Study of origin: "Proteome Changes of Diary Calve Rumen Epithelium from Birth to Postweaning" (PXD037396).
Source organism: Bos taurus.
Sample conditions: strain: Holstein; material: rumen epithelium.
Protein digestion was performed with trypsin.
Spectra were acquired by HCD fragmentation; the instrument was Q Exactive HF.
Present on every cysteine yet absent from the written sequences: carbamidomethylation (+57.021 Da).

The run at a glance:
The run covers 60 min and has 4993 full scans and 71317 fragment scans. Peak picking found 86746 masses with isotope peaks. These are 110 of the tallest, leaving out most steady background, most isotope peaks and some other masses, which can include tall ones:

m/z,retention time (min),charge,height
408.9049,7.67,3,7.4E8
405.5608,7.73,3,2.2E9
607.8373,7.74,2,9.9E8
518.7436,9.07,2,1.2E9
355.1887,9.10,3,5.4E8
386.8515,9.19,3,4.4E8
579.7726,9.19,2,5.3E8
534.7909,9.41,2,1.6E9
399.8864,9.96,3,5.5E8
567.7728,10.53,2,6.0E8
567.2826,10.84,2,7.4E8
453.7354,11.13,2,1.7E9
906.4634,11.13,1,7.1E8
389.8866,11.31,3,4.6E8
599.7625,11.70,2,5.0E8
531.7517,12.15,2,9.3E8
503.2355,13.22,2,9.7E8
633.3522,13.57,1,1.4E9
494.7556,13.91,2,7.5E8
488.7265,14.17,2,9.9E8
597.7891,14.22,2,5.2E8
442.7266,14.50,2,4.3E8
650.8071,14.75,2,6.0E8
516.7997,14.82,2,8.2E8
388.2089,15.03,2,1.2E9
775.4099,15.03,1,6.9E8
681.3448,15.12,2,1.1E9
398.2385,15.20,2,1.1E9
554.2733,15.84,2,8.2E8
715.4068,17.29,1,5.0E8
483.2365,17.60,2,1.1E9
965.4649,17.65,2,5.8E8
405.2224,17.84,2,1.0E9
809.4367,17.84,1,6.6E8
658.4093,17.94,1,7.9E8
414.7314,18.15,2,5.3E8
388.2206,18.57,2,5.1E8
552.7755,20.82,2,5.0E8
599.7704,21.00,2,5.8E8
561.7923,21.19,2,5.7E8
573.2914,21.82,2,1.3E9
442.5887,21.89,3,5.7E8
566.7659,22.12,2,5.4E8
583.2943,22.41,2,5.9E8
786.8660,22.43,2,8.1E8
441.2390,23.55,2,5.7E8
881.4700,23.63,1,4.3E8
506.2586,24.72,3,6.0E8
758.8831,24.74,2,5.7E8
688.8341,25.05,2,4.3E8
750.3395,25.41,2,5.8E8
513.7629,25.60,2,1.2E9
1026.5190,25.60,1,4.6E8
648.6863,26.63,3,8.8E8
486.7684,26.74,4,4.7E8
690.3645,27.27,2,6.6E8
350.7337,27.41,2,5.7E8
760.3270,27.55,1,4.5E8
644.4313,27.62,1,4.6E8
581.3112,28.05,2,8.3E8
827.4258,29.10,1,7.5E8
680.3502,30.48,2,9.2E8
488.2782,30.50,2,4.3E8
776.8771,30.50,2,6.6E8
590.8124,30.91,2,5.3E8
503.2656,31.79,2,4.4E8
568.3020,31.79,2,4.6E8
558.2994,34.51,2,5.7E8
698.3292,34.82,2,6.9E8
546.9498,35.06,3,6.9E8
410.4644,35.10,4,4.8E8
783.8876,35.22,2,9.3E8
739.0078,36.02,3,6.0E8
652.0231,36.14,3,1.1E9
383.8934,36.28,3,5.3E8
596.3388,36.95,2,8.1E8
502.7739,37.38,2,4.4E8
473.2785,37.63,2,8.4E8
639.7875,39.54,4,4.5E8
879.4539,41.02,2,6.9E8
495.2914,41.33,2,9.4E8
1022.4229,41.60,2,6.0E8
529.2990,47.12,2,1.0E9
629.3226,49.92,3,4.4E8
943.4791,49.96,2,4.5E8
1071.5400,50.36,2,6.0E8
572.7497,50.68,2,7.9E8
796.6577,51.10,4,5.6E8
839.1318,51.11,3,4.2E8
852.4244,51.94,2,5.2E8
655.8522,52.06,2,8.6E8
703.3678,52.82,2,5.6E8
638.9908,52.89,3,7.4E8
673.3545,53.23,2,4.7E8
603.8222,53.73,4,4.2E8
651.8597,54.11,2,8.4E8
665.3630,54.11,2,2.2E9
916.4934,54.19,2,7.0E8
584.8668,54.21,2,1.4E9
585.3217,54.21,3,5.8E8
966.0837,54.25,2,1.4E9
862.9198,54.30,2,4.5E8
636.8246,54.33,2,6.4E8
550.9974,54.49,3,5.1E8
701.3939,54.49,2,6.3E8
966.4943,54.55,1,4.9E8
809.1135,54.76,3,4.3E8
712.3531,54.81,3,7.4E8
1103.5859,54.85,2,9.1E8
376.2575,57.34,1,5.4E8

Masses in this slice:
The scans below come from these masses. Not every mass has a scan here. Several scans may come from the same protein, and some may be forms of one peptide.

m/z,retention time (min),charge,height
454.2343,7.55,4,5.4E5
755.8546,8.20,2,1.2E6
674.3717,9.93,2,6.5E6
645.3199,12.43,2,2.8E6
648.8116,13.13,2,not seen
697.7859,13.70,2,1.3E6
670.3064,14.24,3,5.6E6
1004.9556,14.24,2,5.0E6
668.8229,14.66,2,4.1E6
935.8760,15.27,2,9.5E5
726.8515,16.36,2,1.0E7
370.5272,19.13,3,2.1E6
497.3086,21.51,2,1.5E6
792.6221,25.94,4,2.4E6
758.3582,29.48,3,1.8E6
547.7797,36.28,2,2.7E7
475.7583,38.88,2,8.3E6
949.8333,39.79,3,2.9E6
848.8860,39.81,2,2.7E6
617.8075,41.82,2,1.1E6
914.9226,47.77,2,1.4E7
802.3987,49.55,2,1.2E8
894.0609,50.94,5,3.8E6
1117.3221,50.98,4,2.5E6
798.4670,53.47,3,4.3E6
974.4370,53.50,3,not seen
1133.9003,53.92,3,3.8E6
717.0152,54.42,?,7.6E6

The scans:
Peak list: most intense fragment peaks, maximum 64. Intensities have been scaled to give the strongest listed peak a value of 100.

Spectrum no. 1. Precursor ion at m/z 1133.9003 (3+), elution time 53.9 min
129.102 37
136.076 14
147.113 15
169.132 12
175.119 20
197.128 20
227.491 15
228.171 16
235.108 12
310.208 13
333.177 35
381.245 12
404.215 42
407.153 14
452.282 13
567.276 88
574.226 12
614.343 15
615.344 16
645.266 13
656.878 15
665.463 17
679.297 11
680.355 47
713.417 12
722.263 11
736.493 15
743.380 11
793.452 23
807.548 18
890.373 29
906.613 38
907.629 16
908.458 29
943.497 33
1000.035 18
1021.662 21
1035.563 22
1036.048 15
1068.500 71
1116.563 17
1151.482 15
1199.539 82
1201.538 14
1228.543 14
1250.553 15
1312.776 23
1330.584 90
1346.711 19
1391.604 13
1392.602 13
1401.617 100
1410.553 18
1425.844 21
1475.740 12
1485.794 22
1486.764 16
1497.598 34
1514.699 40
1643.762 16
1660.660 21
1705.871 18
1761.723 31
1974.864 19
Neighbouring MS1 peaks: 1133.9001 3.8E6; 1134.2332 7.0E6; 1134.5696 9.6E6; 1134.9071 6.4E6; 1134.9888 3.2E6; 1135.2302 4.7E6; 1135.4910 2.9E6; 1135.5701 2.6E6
Identified fragments: 147.113 y1 +K; 333.177 y3 +GE; 404.215 y4 +A; 567.276 y5 +Y; 680.355 y6 +I; 793.452 y7 +I; 908.458 y8 +D; 1068.500 y9 +C; 1199.539 y10 +M; 1330.584 y11 +M; 1401.617 y12 +A; 1514.699 y13 +L; 1643.762 y14 +E; 1974.864 y18; 228.171 b2 +VK; 665.463 b6; 807.548 b8 +AA; 906.613 b9 +V; 1312.776 b13; 656.878 b13 2+; 1425.844 b14 +L; 713.417 b14 2+; 943.497 b19 2+; 1000.035 b20 2+ +L; 1035.563 b21 2+ +A; 129.102 y1-H2O; 169.132 PV-CO internal; 197.128 PV internal; 235.108 YA internal; 407.153 N[Deamidated]GYA internal; 136.076 Y immonium
Call: VKKPVIAAVN[Deamidated]GYALGGGCELAMMCDIIYAGEK, probability 0.90
Source protein: Enoyl-CoA hydratase, mitochondrial (ECHS1, Q58DM8)

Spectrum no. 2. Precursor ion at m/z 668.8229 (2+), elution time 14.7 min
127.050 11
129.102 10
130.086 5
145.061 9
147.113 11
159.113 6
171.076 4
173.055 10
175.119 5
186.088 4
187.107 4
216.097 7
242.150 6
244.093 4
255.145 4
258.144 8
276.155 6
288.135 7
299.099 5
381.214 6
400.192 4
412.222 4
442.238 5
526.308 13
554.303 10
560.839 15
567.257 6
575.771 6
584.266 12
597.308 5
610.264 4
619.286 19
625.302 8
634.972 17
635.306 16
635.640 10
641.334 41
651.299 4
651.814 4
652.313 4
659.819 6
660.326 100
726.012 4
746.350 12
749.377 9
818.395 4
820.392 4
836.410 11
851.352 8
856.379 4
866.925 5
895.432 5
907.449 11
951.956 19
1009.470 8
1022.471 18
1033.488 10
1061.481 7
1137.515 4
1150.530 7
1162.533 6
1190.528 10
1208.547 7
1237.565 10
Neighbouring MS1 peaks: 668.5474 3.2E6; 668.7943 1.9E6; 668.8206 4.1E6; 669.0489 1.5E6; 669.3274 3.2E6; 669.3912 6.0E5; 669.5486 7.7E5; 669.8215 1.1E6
Identified fragments: 175.119 y1 +R; 820.392 y8; 1137.515 y11 +TTD; 1208.547 y12 +A; 1162.533 b12; 746.350 y7-NH3; 1190.528 y12-H2O; 659.819 precursor-H2O 2+; 244.093 DGA internal
Call: KATTDGADTPFGR, probability 0.75
Source protein: Protein phosphatase 1 regulatory subunit 13 like (PPP1R13L, F6RNH4), if the peptide is right

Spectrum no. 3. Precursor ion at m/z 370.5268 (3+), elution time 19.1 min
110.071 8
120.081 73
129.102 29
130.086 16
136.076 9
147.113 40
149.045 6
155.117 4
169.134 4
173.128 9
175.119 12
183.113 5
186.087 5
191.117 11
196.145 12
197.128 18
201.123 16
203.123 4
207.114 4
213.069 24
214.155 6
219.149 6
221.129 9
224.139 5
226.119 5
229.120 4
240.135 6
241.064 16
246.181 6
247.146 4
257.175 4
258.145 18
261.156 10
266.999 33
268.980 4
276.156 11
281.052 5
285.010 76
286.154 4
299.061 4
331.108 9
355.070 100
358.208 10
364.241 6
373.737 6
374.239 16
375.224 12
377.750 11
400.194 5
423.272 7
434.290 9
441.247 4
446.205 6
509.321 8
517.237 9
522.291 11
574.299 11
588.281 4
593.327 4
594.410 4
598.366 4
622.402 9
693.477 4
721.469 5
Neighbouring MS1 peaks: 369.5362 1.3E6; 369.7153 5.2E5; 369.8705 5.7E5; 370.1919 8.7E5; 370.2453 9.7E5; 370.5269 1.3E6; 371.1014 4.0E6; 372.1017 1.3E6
Identified fragments: 147.113 y1 +K; 276.156 y2 +E; 375.224 y3 +V; 522.291 y4 +F; 593.327 y5 +A; 258.145 b2 +KE; 446.205 b4 +GM; 517.237 b5 +A; 588.281 b6 +A; 129.102 y1-H2O; 130.086 y1-NH3; 240.135 b2-H2O; 120.081 F immonium
Call: KEGMAAFVEK, probability 0.99
Source protein: Enoyl-CoA hydratase, mitochondrial (ECHS1, Q58DM8)

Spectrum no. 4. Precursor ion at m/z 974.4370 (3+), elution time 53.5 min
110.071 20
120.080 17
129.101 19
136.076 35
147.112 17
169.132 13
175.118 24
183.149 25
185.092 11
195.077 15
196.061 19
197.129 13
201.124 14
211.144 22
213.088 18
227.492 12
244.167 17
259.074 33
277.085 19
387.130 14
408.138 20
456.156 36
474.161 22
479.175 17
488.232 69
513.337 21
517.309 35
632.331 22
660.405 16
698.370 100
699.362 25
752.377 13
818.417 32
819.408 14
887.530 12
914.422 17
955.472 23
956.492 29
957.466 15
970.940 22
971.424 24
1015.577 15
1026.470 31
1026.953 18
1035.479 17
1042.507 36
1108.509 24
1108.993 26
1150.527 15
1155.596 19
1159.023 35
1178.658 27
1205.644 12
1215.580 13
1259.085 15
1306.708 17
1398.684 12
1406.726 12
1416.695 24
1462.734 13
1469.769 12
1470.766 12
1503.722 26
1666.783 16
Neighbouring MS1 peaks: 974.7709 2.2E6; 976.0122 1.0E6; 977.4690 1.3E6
Identified fragments: 175.118 y1 +R; 517.309 y4 +QLT; 632.331 y5 +D; 818.417 y6 +W; 955.472 y7 +H; 1042.507 y8 +S; 1155.596 y9 +L; 1416.695 y12 +GGF; 1503.722 y13 +S; 752.377 y13 2+; 1666.783 y14 +Y; 970.940 y16 2+ +NC; 1108.509 y18 2+ +FQ; 1159.023 y19 2+ +T; 1215.580 y20 2+ +L; 1259.085 y21 2+ +S; 277.085 b2 +EM[Oxidation]; 1398.684 y12-H2O; 1026.470 y17-NH3 2+; 1150.527 y19-NH3 2+; 213.088 b2-CH4SO; 259.074 b2-H2O; 387.130 b3-H2O; 474.161 b4-H2O; 201.124 SL internal; 110.071 H immonium; 120.080 F immonium; 136.076 Y immonium
Call: EM[Oxidation]QSLTFQNCYSGGFLSHWDQLTR, probability 0.99
Source protein: Enoyl-CoA hydratase, mitochondrial (ECHS1, Q58DM8)

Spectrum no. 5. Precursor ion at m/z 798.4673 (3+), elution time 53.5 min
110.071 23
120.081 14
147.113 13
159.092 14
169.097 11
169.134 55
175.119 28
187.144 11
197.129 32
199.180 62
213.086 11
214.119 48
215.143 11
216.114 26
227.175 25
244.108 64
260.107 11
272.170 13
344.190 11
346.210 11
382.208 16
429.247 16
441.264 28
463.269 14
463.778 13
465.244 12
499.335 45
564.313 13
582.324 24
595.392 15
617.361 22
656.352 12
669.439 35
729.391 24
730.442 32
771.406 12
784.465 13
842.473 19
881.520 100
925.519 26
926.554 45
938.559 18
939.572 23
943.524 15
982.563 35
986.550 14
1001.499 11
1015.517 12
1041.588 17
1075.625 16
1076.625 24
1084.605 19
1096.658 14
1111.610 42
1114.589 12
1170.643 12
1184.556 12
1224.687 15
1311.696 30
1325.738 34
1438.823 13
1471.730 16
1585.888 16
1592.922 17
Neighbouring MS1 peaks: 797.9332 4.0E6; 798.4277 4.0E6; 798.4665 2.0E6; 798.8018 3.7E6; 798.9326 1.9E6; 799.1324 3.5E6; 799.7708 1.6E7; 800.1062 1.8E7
Identified fragments: 175.119 y1 +R; 499.335 y4 +PVK; 669.439 y6 +GI; 784.465 y7 +D; 881.520 y8 +P; 441.264 y8 2+; 982.563 y9 +T; 1111.610 y10 +E; 1224.687 y11 +I; 1325.738 y12 +T; 1438.823 y13 +I; 1585.888 y14 +F; 227.175 b2 +LL; 595.392 y5-NH3; 199.180 a2; 382.208 PVGQ internal; 582.324 PVGQTV internal; 120.081 F immonium
Call: LLPVGQTVFITIETPDGIPVKR, probability 0.99
Source protein: Complement C3 (C3, Q2UVX4)

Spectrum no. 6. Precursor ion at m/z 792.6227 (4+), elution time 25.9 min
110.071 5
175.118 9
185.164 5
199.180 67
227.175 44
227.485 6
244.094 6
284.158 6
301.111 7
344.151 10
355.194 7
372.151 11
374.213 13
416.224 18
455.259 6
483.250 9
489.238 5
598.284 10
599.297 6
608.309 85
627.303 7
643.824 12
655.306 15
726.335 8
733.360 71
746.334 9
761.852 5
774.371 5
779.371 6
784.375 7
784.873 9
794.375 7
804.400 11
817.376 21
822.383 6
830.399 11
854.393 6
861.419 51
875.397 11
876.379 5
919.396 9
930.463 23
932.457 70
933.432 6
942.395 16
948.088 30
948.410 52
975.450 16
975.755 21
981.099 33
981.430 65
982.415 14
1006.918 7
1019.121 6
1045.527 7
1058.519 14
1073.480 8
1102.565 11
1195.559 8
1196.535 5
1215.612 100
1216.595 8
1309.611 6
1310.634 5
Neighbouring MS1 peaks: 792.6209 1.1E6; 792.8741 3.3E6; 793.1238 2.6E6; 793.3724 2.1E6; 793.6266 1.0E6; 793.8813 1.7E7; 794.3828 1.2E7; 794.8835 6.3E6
Identified fragments: 175.118 y1 +R; 374.213 y3 +AQ; 489.238 y4 +D; 746.334 y6 +QE; 817.376 y7 +A; 930.463 y8 +L; 1058.519 y9 +Q; 1195.559 y10 +H; 598.284 y10 2+; 1309.611 y11 +N; 655.306 y11 2+; 779.371 y20 3+; 875.397 y22 3+ +CQ; 948.088 y24 3+ +SM; 981.099 y25 3+ +V; 227.175 b2 +LL; 784.375 b20 3+; 199.180 a2; 372.151 ENQ internal; 110.071 H immonium; 981.430 y25 3+ isotope
Call: LLVSMCQGNRDENQNVNHQLAQEDAQR, probability 0.99
Source protein: Annexin A7 (ANXA7, P20072)

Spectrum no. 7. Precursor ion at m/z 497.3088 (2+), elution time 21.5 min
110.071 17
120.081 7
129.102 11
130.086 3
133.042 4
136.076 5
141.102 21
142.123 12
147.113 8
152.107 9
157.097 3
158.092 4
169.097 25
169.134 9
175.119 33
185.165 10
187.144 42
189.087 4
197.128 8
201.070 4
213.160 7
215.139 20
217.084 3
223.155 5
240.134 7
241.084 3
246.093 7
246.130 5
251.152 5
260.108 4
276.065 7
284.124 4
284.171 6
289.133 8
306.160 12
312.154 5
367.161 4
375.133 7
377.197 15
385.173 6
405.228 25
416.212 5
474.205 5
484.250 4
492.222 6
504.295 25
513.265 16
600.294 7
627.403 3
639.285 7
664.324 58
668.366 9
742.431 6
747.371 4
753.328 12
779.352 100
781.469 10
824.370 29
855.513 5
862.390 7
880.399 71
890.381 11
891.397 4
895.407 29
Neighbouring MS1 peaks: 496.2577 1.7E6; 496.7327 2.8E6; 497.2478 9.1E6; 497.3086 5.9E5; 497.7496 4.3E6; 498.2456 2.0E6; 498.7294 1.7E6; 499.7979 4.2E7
Identified fragments: 147.113 y1 +K; 484.250 y4 +HEA; 668.366 y6 +AL; 213.160 b2 +VL; 129.102 y1-H2O; 130.086 y1-NH3; 185.165 a2; 110.071 H immonium
Call: VLIALHEAK, probability 0.45
Source protein: Complement C3 (C3, Q2UVX4), if the peptide is right

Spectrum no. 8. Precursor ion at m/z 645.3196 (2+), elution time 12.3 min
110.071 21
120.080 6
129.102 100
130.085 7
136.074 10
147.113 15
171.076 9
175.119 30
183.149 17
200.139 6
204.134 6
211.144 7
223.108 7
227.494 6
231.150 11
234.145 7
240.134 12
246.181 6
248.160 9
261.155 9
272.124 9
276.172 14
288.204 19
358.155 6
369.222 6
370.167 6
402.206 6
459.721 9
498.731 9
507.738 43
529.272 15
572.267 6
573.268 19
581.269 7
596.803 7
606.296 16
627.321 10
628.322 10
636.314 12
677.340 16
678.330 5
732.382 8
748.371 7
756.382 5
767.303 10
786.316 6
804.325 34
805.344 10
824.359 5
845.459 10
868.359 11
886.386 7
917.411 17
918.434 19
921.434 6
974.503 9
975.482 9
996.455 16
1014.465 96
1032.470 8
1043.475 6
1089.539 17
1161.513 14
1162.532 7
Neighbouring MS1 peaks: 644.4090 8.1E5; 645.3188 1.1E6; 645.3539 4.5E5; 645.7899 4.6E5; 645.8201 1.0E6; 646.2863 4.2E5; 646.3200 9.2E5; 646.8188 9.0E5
Identified fragments: 147.113 y1 +K; 248.160 y2 +T; 529.272 y5 +GSH; 804.325 y7 +CD; 917.411 y8 +L; 1014.465 y9 +P; 507.738 y9 2+; 581.269 y10 2+ +F; 276.172 b2 +KF; 572.267 b10 2+; 129.102 y1-H2O; 130.085 y1-NH3; 786.316 y7-H2O; 996.455 y9-H2O; 498.731 y9-H2O 2+; 628.322 b5-H2O; 636.314 precursor-H2O 2+; 183.149 PL-CO internal; 211.144 PL internal; 110.071 H immonium; 120.080 F immonium
Call: KFPLCDGSHTK, probability 0.99
Source protein: CDGSH iron-sulfur domain-containing protein 1 (CISD1, Q3ZBU2)

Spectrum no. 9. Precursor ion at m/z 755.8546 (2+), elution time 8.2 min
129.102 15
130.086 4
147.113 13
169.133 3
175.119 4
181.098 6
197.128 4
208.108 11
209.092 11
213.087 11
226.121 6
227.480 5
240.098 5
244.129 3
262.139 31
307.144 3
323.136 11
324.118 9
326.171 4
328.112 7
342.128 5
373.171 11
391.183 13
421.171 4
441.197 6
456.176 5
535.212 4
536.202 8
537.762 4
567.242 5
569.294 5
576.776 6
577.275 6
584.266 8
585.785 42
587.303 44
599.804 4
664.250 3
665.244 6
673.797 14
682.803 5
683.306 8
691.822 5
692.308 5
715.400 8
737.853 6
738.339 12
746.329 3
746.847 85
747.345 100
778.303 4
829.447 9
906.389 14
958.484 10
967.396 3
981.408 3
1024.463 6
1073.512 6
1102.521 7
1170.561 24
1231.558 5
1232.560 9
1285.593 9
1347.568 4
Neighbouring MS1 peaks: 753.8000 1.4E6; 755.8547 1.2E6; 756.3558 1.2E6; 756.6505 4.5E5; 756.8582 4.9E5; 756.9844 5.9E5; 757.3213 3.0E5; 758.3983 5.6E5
Identified fragments: 147.113 y1 +K; 262.139 y2 +D; 391.183 y3 +E; 587.303 y5 +PV; 715.400 y6 +K; 829.447 y7 +N; 958.484 y8 +E; 1073.512 y9 +D; 1170.561 y10 +P; 585.785 y10 2+; 1285.593 y11 +D; 691.822 y12 2+ +P; 226.121 b2 +QP; 682.803 b12 2+; 129.102 y1-H2O; 130.086 y1-NH3; 244.129 y2-H2O; 373.171 y3-H2O; 569.294 y5-H2O; 576.776 y10-H2O 2+; 577.275 y10-NH3 2+; 683.306 y12-NH3 2+; 208.108 b2-H2O; 209.092 b2-NH3; 323.136 b3-H2O; 324.118 b3-NH3; 421.171 b4-NH3; 535.212 b5-H2O; 536.202 b5-NH3; 664.250 b6-H2O; 665.244 b6-NH3; 778.303 b7-H2O; 906.389 b8-H2O; 1102.521 b10-H2O; 1231.558 b11-H2O; 1347.568 b12-NH3; 673.797 b12-H2O 2+; 746.847 precursor-H2O 2+; 747.345 precursor-NH3 2+; 169.133 PV-CO internal; 197.128 PV internal; 213.087 PD internal; 326.171 PVE internal; 328.112 DPD internal; 342.128 PDE internal; 441.197 PVED internal; 456.176 PDEN internal; 584.266 PDENK internal
Call: QPDPDENKPVEDK, probability 0.99
Source protein: Calpastatin (Q9XSX1)

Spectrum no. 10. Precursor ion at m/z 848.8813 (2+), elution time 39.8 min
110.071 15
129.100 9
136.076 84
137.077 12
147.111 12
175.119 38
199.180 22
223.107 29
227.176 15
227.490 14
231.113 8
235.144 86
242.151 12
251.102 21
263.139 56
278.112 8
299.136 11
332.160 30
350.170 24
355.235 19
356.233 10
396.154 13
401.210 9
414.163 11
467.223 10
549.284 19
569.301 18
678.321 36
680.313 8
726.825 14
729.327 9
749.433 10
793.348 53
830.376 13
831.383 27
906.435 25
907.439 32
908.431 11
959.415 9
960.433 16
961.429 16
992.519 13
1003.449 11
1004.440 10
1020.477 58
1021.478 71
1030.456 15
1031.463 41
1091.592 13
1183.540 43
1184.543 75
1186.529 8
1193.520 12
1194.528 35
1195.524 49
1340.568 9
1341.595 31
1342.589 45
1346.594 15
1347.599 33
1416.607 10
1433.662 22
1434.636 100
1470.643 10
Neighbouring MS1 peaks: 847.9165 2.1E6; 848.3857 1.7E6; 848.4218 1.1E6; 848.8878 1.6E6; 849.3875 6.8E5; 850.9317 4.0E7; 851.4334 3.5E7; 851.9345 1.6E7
Identified fragments: 175.119 y1 +R; 549.284 y4 +TCI; 678.321 y5 +E; 793.348 y6 +D; 906.435 y7 +L; 1021.478 y8 +N[Deamidated]; 1184.543 y9 +Y; 1347.599 y10 +Y; 1434.636 y11 +S; 263.139 b2 +VY; 350.170 b3 +S; 1003.449 y8-H2O; 1004.440 y8-NH3; 1416.607 y11-H2O; 332.160 b3-H2O; 235.144 a2; 223.107 YS-CO internal; 251.102 YS internal; 136.076 Y immonium; 137.077 Y immonium isotope
Call: VYSYYN[Deamidated]LDETCIR, probability 0.60 / VYSYYNLDETCIR picked at isotope +1, probability 0.20
The 1 Da shift has two readings: isotope or deamidation.
Source protein: Complement C3 (C3, Q2UVX4), if the peptide is right

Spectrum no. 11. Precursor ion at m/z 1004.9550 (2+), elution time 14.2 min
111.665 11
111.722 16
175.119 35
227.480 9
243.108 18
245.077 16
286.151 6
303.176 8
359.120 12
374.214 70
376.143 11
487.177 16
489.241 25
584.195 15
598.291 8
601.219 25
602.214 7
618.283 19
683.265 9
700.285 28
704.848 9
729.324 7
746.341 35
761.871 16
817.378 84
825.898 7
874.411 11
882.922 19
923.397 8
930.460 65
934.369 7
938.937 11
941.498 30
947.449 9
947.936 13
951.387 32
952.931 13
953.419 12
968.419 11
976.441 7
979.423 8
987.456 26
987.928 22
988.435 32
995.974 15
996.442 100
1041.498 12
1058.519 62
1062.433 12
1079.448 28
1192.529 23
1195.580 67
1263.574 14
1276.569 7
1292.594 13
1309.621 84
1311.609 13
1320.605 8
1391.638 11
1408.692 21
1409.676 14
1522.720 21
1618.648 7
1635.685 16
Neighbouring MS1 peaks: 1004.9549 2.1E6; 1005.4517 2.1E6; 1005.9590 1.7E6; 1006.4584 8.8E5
Relative to scan 6, the neutral mass is about 1158.57 Da lighter. Recurring here: scan 6's y4, y6, y7, y8, y9, y10, y10 2+ and y11.
Identified fragments: 175.119 y1 +R; 303.176 y2 +Q; 374.214 y3 +A; 489.241 y4 +D; 618.283 y5 +E; 746.341 y6 +Q; 817.378 y7 +A; 930.460 y8 +L; 1058.519 y9 +Q; 1195.580 y10 +H; 598.291 y10 2+; 1309.621 y11 +N; 1408.692 y12 +V; 704.848 y12 2+; 1522.720 y13 +N; 761.871 y13 2+; 825.898 y14 2+ +Q; 882.922 y15 2+ +N; 947.449 y16 2+ +E; 245.077 b2 +DE; 359.120 b3 +N; 487.177 b4 +Q; 601.219 b5 +N; 700.285 b6 +V; 951.387 b8 +NH; 1079.448 b9 +Q; 1192.529 b10 +L; 1263.574 b11 +A; 1391.638 b12 +Q; 1635.685 b14 +ED; 286.151 y2-NH3; 729.324 y6-NH3; 1041.498 y9-NH3; 1292.594 y11-NH3; 874.411 y15-NH3 2+; 938.937 y16-NH3 2+; 584.195 b5-NH3; 683.265 b6-NH3; 934.369 b8-NH3; 1062.433 b9-NH3; 923.397 a8; 996.442 precursor-NH3 2+; 243.108 NQ internal
Call: DENQNVNHQLAQEDAQR, probability 0.99
Source protein: Annexin A7 (ANXA7, P20072)

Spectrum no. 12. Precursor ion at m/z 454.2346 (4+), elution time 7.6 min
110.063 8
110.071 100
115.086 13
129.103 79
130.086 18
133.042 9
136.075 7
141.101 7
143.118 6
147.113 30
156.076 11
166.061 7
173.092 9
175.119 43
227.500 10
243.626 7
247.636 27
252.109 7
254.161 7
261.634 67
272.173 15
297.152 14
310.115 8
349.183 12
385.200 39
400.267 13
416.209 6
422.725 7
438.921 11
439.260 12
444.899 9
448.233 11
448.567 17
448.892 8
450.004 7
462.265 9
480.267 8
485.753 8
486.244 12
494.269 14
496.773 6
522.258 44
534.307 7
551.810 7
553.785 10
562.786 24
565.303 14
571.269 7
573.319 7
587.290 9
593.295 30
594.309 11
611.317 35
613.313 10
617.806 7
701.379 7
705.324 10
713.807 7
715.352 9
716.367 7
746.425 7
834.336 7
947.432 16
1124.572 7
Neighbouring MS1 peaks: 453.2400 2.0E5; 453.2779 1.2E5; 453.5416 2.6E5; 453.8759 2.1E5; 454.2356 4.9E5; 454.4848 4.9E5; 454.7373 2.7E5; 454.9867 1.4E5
Identified fragments: 147.113 y1 +K; 485.753 y8 2+; 1124.572 y10 +PG; 562.786 y10 2+; 611.317 y11 2+ +P; 715.352 y13 2+ +HA; 254.161 b2 +RP; 385.200 b3 +M; 522.258 b4 +H; 261.634 b4 2+; 593.295 b5 +A; 297.152 b5 2+; 713.807 b13 2+; 129.103 y1-H2O; 130.086 y1-NH3; 573.319 y5-NH3; 701.379 y6-NH3; 553.785 y10-H2O 2+; 494.269 a4; 565.303 a5; 310.115 GHD internal; 110.071 H immonium
Call: RPMHAPPGHDQDSLKK, probability 0.99
Source protein: Golgi-associated PDZ and coiled-coil motif-containing protein (GOPC, A0AAA9SHT3)

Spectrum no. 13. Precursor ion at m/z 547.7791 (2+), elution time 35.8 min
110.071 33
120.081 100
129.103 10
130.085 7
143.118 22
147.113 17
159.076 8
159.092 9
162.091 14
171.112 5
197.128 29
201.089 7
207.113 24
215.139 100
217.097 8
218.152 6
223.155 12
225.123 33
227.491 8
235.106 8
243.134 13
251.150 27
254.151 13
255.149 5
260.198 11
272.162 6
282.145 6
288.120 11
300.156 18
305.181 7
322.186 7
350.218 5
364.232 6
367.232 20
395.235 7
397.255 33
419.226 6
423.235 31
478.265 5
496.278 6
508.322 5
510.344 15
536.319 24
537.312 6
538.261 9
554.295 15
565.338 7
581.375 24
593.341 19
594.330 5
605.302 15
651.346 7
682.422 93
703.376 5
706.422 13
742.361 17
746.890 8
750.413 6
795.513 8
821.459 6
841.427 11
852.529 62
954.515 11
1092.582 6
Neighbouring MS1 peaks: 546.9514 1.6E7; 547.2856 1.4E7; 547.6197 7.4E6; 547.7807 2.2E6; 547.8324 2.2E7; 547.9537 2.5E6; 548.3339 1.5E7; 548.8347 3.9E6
Identified fragments: 147.113 y1 +K; 554.295 y4 +PFY; 821.459 y7 +GPL; 129.103 y1-H2O; 130.085 y1-NH3; 120.081 F immonium
Call: GSEGPLPFYK, probability 0.90
Source protein: Mitochondrial dicarboxylate carrier (SLC25A10, F1MBS4)
Likely interfering peptide: FSAELHLVHWNSAK (3+, m/z 546.95): 218.152 y2; 235.106 b2; 305.181 y3; 419.226 y4; 605.302 y5; 742.361 y6; 841.427 y7; 954.515 y8

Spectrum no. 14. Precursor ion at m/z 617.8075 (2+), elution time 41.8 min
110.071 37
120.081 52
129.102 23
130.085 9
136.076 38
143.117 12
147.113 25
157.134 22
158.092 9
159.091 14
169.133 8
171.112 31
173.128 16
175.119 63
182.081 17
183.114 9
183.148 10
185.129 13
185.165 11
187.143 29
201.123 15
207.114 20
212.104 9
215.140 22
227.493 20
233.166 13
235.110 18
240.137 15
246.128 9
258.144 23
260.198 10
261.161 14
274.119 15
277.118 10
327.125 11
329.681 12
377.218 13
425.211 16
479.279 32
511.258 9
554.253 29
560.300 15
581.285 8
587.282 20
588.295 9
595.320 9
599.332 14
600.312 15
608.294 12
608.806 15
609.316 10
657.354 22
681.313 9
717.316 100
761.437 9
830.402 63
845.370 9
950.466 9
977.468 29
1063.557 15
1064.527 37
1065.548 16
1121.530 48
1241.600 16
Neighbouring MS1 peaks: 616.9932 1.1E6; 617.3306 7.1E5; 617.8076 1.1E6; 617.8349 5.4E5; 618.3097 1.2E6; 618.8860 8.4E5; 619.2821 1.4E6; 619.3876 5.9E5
Identified fragments: no assignments
Call: not identified

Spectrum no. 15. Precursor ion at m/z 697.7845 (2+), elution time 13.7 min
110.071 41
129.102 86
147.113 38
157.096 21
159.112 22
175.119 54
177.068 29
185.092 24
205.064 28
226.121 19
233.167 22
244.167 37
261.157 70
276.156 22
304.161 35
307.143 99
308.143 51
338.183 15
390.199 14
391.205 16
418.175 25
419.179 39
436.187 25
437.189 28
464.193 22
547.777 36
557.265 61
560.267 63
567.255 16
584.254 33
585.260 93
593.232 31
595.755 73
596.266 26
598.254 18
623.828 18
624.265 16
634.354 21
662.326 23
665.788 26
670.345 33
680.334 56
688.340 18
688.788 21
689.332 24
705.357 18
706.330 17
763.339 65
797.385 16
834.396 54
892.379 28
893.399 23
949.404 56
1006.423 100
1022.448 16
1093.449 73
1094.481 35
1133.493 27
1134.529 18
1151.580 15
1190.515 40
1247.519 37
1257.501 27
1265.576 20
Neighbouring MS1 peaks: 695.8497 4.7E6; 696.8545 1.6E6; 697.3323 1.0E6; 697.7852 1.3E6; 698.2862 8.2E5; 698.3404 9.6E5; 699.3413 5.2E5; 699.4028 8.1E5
Identified fragments: 175.119 y1 +R; 304.161 y2 +E; 464.193 y3 +C; 593.232 y4 +E; 706.330 y5 +L; 763.339 y6 +G; 892.379 y7 +E; 949.404 y8 +G; 1006.423 y9 +G; 1093.449 y10 +S; 1190.515 y11 +P; 595.755 y11 2+; 1247.519 y12 +G; 624.265 y12 2+; 205.064 b2 +M[Oxidation]G; 177.068 a2; 665.788 precursor-CH4SO 2+; 688.788 precursor-H2O 2+
Call: M[Oxidation]GPSGGEGLECER, probability 0.99
Source protein: LIM and SH3 domain protein 1 (LASP1, Q3B7M5)

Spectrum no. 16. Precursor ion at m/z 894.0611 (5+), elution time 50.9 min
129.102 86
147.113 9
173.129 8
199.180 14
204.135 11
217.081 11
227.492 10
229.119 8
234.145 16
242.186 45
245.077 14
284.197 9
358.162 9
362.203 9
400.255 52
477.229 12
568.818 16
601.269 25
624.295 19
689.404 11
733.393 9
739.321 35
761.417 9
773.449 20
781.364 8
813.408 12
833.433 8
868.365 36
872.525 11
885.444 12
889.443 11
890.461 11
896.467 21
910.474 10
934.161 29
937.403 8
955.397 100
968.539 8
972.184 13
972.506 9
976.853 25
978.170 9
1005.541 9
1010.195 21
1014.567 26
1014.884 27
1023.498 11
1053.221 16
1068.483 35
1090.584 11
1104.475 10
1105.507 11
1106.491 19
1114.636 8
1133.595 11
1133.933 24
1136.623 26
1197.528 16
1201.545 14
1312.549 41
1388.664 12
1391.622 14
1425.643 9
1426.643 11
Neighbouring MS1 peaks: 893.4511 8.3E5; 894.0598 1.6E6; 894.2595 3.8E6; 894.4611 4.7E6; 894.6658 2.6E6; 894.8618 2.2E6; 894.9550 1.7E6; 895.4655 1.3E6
Identified fragments: 147.113 y1 +K; 234.145 y2 +S; 362.203 y3 +Q; 477.229 y4 +D; 624.295 y5 +F; 739.321 y6 +D; 868.365 y7 +E; 955.397 y8 +S; 1068.483 y9 +L; 1197.528 y10 +E; 1312.549 y11 +D; 1425.643 y12 +I; 242.186 b2 +LK; 689.404 b13 2+; 976.853 b27 3+; 1090.584 b30 3+ +LID; 1133.595 b31 3+ +E; 129.102 y1-H2O; 890.461 precursor-H2O 5+; 217.081 TD internal; 229.119 ID internal; 245.077 DE internal; 358.162 IDE internal; 1133.933 b31 3+ isotope; 1426.643 y12 isotope
Call: LKPATDKDGKPLLPEAEEKPKPLSESELIDELSEDFDQSK, probability 0.90
Source protein: Calpastatin (Q9XSX1)

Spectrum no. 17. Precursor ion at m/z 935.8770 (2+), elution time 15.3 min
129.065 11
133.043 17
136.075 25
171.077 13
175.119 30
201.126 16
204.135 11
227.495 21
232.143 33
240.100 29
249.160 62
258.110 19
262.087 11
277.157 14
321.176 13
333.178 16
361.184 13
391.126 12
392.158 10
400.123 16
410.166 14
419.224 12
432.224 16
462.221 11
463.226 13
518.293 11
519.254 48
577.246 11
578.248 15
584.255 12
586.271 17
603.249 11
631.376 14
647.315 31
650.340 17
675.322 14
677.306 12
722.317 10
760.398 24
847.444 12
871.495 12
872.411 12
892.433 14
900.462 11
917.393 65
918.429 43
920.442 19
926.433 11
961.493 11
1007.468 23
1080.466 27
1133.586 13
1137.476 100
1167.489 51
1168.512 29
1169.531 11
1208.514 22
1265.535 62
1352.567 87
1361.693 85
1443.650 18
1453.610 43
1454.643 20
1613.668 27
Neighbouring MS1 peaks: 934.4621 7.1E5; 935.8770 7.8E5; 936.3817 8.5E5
Identified fragments: 175.119 y1 +R; 232.143 y2 +G; 361.184 y3 +E; 432.224 y4 +A; 519.254 y5 +S; 647.315 y6 +Q; 760.398 y7 +L; 920.442 y8 +C; 1080.466 y9 +C; 1137.476 y10 +G; 1208.514 y11 +A; 1265.535 y12 +G; 1352.567 y13 +S; 1453.610 y14 +T; 1613.668 y15 +C; 258.110 b2 +EQ; 240.100 b2-H2O; 400.123 b3-H2O; 129.065 GA internal; 262.087 CT internal; 133.043 C(cam) immonium
Call: EQCTSGAGCCLQSAEGR, probability 0.99
Source protein: Tenascin (TNC, F1MRZ6)

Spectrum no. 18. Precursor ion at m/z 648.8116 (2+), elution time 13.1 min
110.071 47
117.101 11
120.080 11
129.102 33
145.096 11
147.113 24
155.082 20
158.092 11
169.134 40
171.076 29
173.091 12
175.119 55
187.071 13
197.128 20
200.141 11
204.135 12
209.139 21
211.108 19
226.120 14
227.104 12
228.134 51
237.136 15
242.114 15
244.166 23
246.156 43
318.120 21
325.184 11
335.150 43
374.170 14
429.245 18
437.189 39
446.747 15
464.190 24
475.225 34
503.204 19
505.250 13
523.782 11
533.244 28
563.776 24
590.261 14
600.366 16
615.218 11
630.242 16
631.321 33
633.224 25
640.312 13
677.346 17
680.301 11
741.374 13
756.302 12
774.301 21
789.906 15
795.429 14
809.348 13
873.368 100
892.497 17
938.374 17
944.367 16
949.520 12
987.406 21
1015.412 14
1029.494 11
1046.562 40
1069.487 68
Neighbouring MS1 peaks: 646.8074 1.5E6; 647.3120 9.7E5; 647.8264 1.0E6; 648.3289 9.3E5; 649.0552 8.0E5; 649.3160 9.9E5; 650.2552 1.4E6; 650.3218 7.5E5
Identified fragments: 175.119 y1 +R; 246.156 y2 +A; 475.225 y5 +GGD; 873.368 y9; 437.189 y9 2+; 1069.487 y11 +PV; 228.134 b2 +VQ; 325.184 b3 +P; 158.092 y1-NH3; 211.108 b2-NH3; 200.141 a2
Call: VQPVPGEN[Deamidated]GGDAR, probability 0.98
Source protein: Oxysterol-binding protein (OSBP, E1BPW1)

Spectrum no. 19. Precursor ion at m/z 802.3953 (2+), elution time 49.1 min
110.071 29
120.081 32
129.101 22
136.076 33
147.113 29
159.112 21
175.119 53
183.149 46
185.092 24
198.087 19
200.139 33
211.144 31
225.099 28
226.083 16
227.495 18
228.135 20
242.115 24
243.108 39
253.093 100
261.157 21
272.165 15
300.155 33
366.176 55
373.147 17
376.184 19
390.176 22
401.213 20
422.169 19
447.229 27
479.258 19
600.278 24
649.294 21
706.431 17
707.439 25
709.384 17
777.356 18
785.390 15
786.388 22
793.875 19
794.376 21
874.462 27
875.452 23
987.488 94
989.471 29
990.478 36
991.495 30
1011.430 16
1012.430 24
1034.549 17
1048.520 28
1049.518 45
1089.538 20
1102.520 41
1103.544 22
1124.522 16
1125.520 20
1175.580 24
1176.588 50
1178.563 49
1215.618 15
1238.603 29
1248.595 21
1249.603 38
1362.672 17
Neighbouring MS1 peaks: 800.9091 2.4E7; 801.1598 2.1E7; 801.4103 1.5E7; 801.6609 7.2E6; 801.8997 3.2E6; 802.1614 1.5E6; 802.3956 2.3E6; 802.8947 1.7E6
Identified fragments: 175.119 y1 +R; 401.213 y3 +PE; 1049.518 y9; 1178.563 y10 +E; 1249.603 y11 +A; 1362.672 y12 +L; 242.115 b3 +GSP; 793.875 precursor-NH3 2+; 120.081 F immonium; 794.376 precursor-NH3 2+ isotope
Call: GSPLAEGPQ[Deamidated]AFFPER, probability 0.45
Source protein: Protein phosphatase 1 regulatory subunit 13 like (PPP1R13L, F6RNH4), if the peptide is right

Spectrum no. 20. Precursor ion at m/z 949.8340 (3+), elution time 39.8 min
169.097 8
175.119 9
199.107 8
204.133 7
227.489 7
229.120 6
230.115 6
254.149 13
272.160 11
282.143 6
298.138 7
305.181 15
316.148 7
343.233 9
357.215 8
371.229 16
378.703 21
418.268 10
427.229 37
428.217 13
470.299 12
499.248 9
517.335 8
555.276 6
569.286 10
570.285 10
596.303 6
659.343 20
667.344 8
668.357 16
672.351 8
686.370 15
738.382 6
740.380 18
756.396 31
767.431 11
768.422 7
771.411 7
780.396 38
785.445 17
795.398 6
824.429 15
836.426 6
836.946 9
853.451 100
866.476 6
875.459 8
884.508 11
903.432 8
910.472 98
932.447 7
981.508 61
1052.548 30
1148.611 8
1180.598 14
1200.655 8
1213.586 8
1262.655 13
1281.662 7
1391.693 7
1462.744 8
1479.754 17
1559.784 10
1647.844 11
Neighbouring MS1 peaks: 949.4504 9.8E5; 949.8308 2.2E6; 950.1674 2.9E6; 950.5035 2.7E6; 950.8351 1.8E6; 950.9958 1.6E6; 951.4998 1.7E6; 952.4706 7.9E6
Identified fragments: 175.119 y1 +R; 659.343 y6; 756.396 y7 +P; 378.703 y7 2+; 853.451 y8 +P; 427.229 y8 2+; 910.472 y9 +G; 981.508 y10 +A; 1052.548 y11 +A; 1180.598 y12 +Q; 1281.662 y13 +T; 1479.754 y15 +PT; 740.380 y15 2+; 1647.844 y17 +PA; 824.429 y17 2+; 272.160 b3 +LSA; 371.229 b4 +V; 470.299 b5 +V; 686.370 b7 +SE; 785.445 b8 +V; 884.508 b9 +V; 1200.655 b12 +SQT; 738.382 y7-H2O; 836.426 y8-NH3; 254.149 b3-H2O; 668.357 b7-H2O; 767.431 b8-H2O; 343.233 a4; 169.097 PA internal; 199.107 TP internal; 229.120 EV internal; 230.115 QT internal; 282.143 PPS internal; 298.138 VSE-H2O internal; 316.148 VSE internal; 357.215 SAVV internal; 428.217 PTTQ internal; 499.248 PTTQA internal; 570.285 PTTQAA internal; 596.303 PAPTTQ internal
Call: LSAVVSEVVSQTPAPTTQAAGPPPSTAQR, probability 0.99
Source protein: Calpastatin (Q9XSX1)

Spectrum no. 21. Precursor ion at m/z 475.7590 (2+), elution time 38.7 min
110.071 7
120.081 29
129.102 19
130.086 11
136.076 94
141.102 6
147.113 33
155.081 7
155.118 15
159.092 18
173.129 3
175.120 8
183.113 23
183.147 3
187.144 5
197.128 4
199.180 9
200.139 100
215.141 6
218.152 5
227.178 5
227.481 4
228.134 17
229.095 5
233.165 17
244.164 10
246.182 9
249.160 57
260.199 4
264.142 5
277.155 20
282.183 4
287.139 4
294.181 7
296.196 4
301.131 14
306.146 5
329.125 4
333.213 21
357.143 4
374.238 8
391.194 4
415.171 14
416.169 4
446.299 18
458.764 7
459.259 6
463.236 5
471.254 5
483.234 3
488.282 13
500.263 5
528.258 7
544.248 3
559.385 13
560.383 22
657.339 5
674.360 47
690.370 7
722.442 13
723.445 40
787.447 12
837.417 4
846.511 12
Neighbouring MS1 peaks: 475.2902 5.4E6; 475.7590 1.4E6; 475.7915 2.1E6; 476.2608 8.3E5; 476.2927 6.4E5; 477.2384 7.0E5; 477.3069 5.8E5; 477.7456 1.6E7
Identified fragments: 147.113 y1 +K; 260.199 y2 +I; 374.238 y3 +N; 488.282 y4 +N; 674.360 y5 +W; 787.447 y6 +L; 277.155 b2 +YL; 463.236 b3 +W; 129.102 y1-H2O; 130.086 y1-NH3; 471.254 y4-NH3; 657.339 y5-NH3; 249.160 a2; 415.171 WNN internal; 528.258 LWNN internal; 136.076 Y immonium; 159.092 W immonium
Call: YLWNNIK, probability 0.90

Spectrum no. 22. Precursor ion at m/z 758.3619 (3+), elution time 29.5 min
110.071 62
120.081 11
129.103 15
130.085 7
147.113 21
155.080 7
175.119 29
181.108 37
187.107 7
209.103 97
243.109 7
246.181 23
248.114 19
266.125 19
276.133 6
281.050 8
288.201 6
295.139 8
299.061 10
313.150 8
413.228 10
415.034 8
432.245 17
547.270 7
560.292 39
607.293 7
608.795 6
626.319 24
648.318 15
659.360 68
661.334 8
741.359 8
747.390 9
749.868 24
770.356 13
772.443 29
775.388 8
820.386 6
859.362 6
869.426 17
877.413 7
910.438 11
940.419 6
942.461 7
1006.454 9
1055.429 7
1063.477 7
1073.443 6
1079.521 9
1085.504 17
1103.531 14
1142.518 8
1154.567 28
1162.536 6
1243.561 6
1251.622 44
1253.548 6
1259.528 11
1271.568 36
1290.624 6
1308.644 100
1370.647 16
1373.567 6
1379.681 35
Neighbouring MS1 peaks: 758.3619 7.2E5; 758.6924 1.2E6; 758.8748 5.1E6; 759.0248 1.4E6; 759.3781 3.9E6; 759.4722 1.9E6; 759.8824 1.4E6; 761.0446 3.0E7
Identified fragments: 175.119 y1 +R; 413.228 y3 +TH; 560.292 y4 +F; 659.360 y5 +V; 772.443 y6 +I; 859.362 b7; 1073.443 b9 +VD; 1259.528 b11 +GE; 1373.567 b12 +N; 749.868 y13-NH3 2+; 940.419 b8-H2O; 1055.429 b9-H2O; 110.071 H immonium; 120.081 F immonium
Call: ESFQEHTVDGENQIVFTHR, probability 0.99
Source protein: Tenascin (TNC, F1MRZ6)
Likely interfering peptide: HAGPPFYVTDGEVK (2+, m/z 758.88): 147.113 y1; 209.103 b2; 246.181 y2; 266.125 b3; 432.245 y4; 547.270 y5; 648.318 y6; 747.390 y7; 770.356 b7; 869.426 b8; 1085.504 b10; 1142.518 b11; 1154.567 y10; 1251.622 y11; 1271.568 b12; 1308.644 y12; 1379.681 y13

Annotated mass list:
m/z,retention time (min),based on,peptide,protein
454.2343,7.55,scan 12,RPMHAPPGHDQDSLKK,GOPC
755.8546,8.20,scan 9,QPDPDENKPVEDK,Calpastatin (Q9XSX1)
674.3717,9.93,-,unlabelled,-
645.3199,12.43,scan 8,KFPLCDGSHTK,CISD1
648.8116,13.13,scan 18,VQPVPGEN[Deamidated]GGDAR,OSBP
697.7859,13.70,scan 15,M[Oxidation]GPSGGEGLECER,LASP1
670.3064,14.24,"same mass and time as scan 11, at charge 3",DENQNVNHQLAQEDAQR,ANXA7
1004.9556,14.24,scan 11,DENQNVNHQLAQEDAQR,ANXA7
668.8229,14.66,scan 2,KATTDGADTPFGR (uncertain),"PPP1R13L, if the peptide is right"
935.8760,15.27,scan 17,EQCTSGAGCCLQSAEGR,TNC
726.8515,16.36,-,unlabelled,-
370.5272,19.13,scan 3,KEGMAAFVEK,ECHS1
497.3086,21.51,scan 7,VLIALHEAK (only a guess),"C3, if the peptide is right"
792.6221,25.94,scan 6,LLVSMCQGNRDENQNVNHQLAQEDAQR,ANXA7
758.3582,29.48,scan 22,ESFQEHTVDGENQIVFTHR,TNC
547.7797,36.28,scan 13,GSEGPLPFYK,SLC25A10
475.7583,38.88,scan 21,YLWNNIK,-
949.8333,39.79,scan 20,LSAVVSEVVSQTPAPTTQAAGPPPSTAQR,Calpastatin (Q9XSX1)
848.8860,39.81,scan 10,VYSYYN[Deamidated]LDETCIR (uncertain),"C3, if the peptide is right"
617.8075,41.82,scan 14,unlabelled,-
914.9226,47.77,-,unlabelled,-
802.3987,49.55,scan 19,GSPLAEGPQ[Deamidated]AFFPER (only a guess),"PPP1R13L, if the peptide is right"
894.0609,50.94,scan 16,LKPATDKDGKPLLPEAEEKPKPLSESELIDELSEDFDQSK,Calpastatin (Q9XSX1)
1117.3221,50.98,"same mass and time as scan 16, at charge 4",LKPATDKDGKPLLPEAEEKPKPLSESELIDELSEDFDQSK,Calpastatin (Q9XSX1)
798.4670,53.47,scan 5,LLPVGQTVFITIETPDGIPVKR,C3
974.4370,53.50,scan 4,EM[Oxidation]QSLTFQNCYSGGFLSHWDQLTR,ECHS1
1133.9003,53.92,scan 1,VKKPVIAAVN[Deamidated]GYALGGGCELAMMCDIIYAGEK,ECHS1
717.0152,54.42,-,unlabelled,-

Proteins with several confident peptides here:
- Scans 1, 3 and 4: 3 peptides of Enoyl-CoA hydratase, mitochondrial (ECHS1, Q58DM8). These scans cover residues 102-157 and 273-282 of its 290 residues.
- Scans 6 and 11: 2 peptides of Annexin A7 (ANXA7, P20072). These scans cover residues 297-323 of its 463 residues.
- Scans 9, 16 and 20: 3 peptides of Calpastatin (Q9XSX1). These scans cover residues 412-451, 606-634 and 654-666 of its 786 residues.
- Scans 17 and 22: 2 peptides of Tenascin (TNC, F1MRZ6). These scans cover residues 85-103 and 138-154 of its 2384 residues.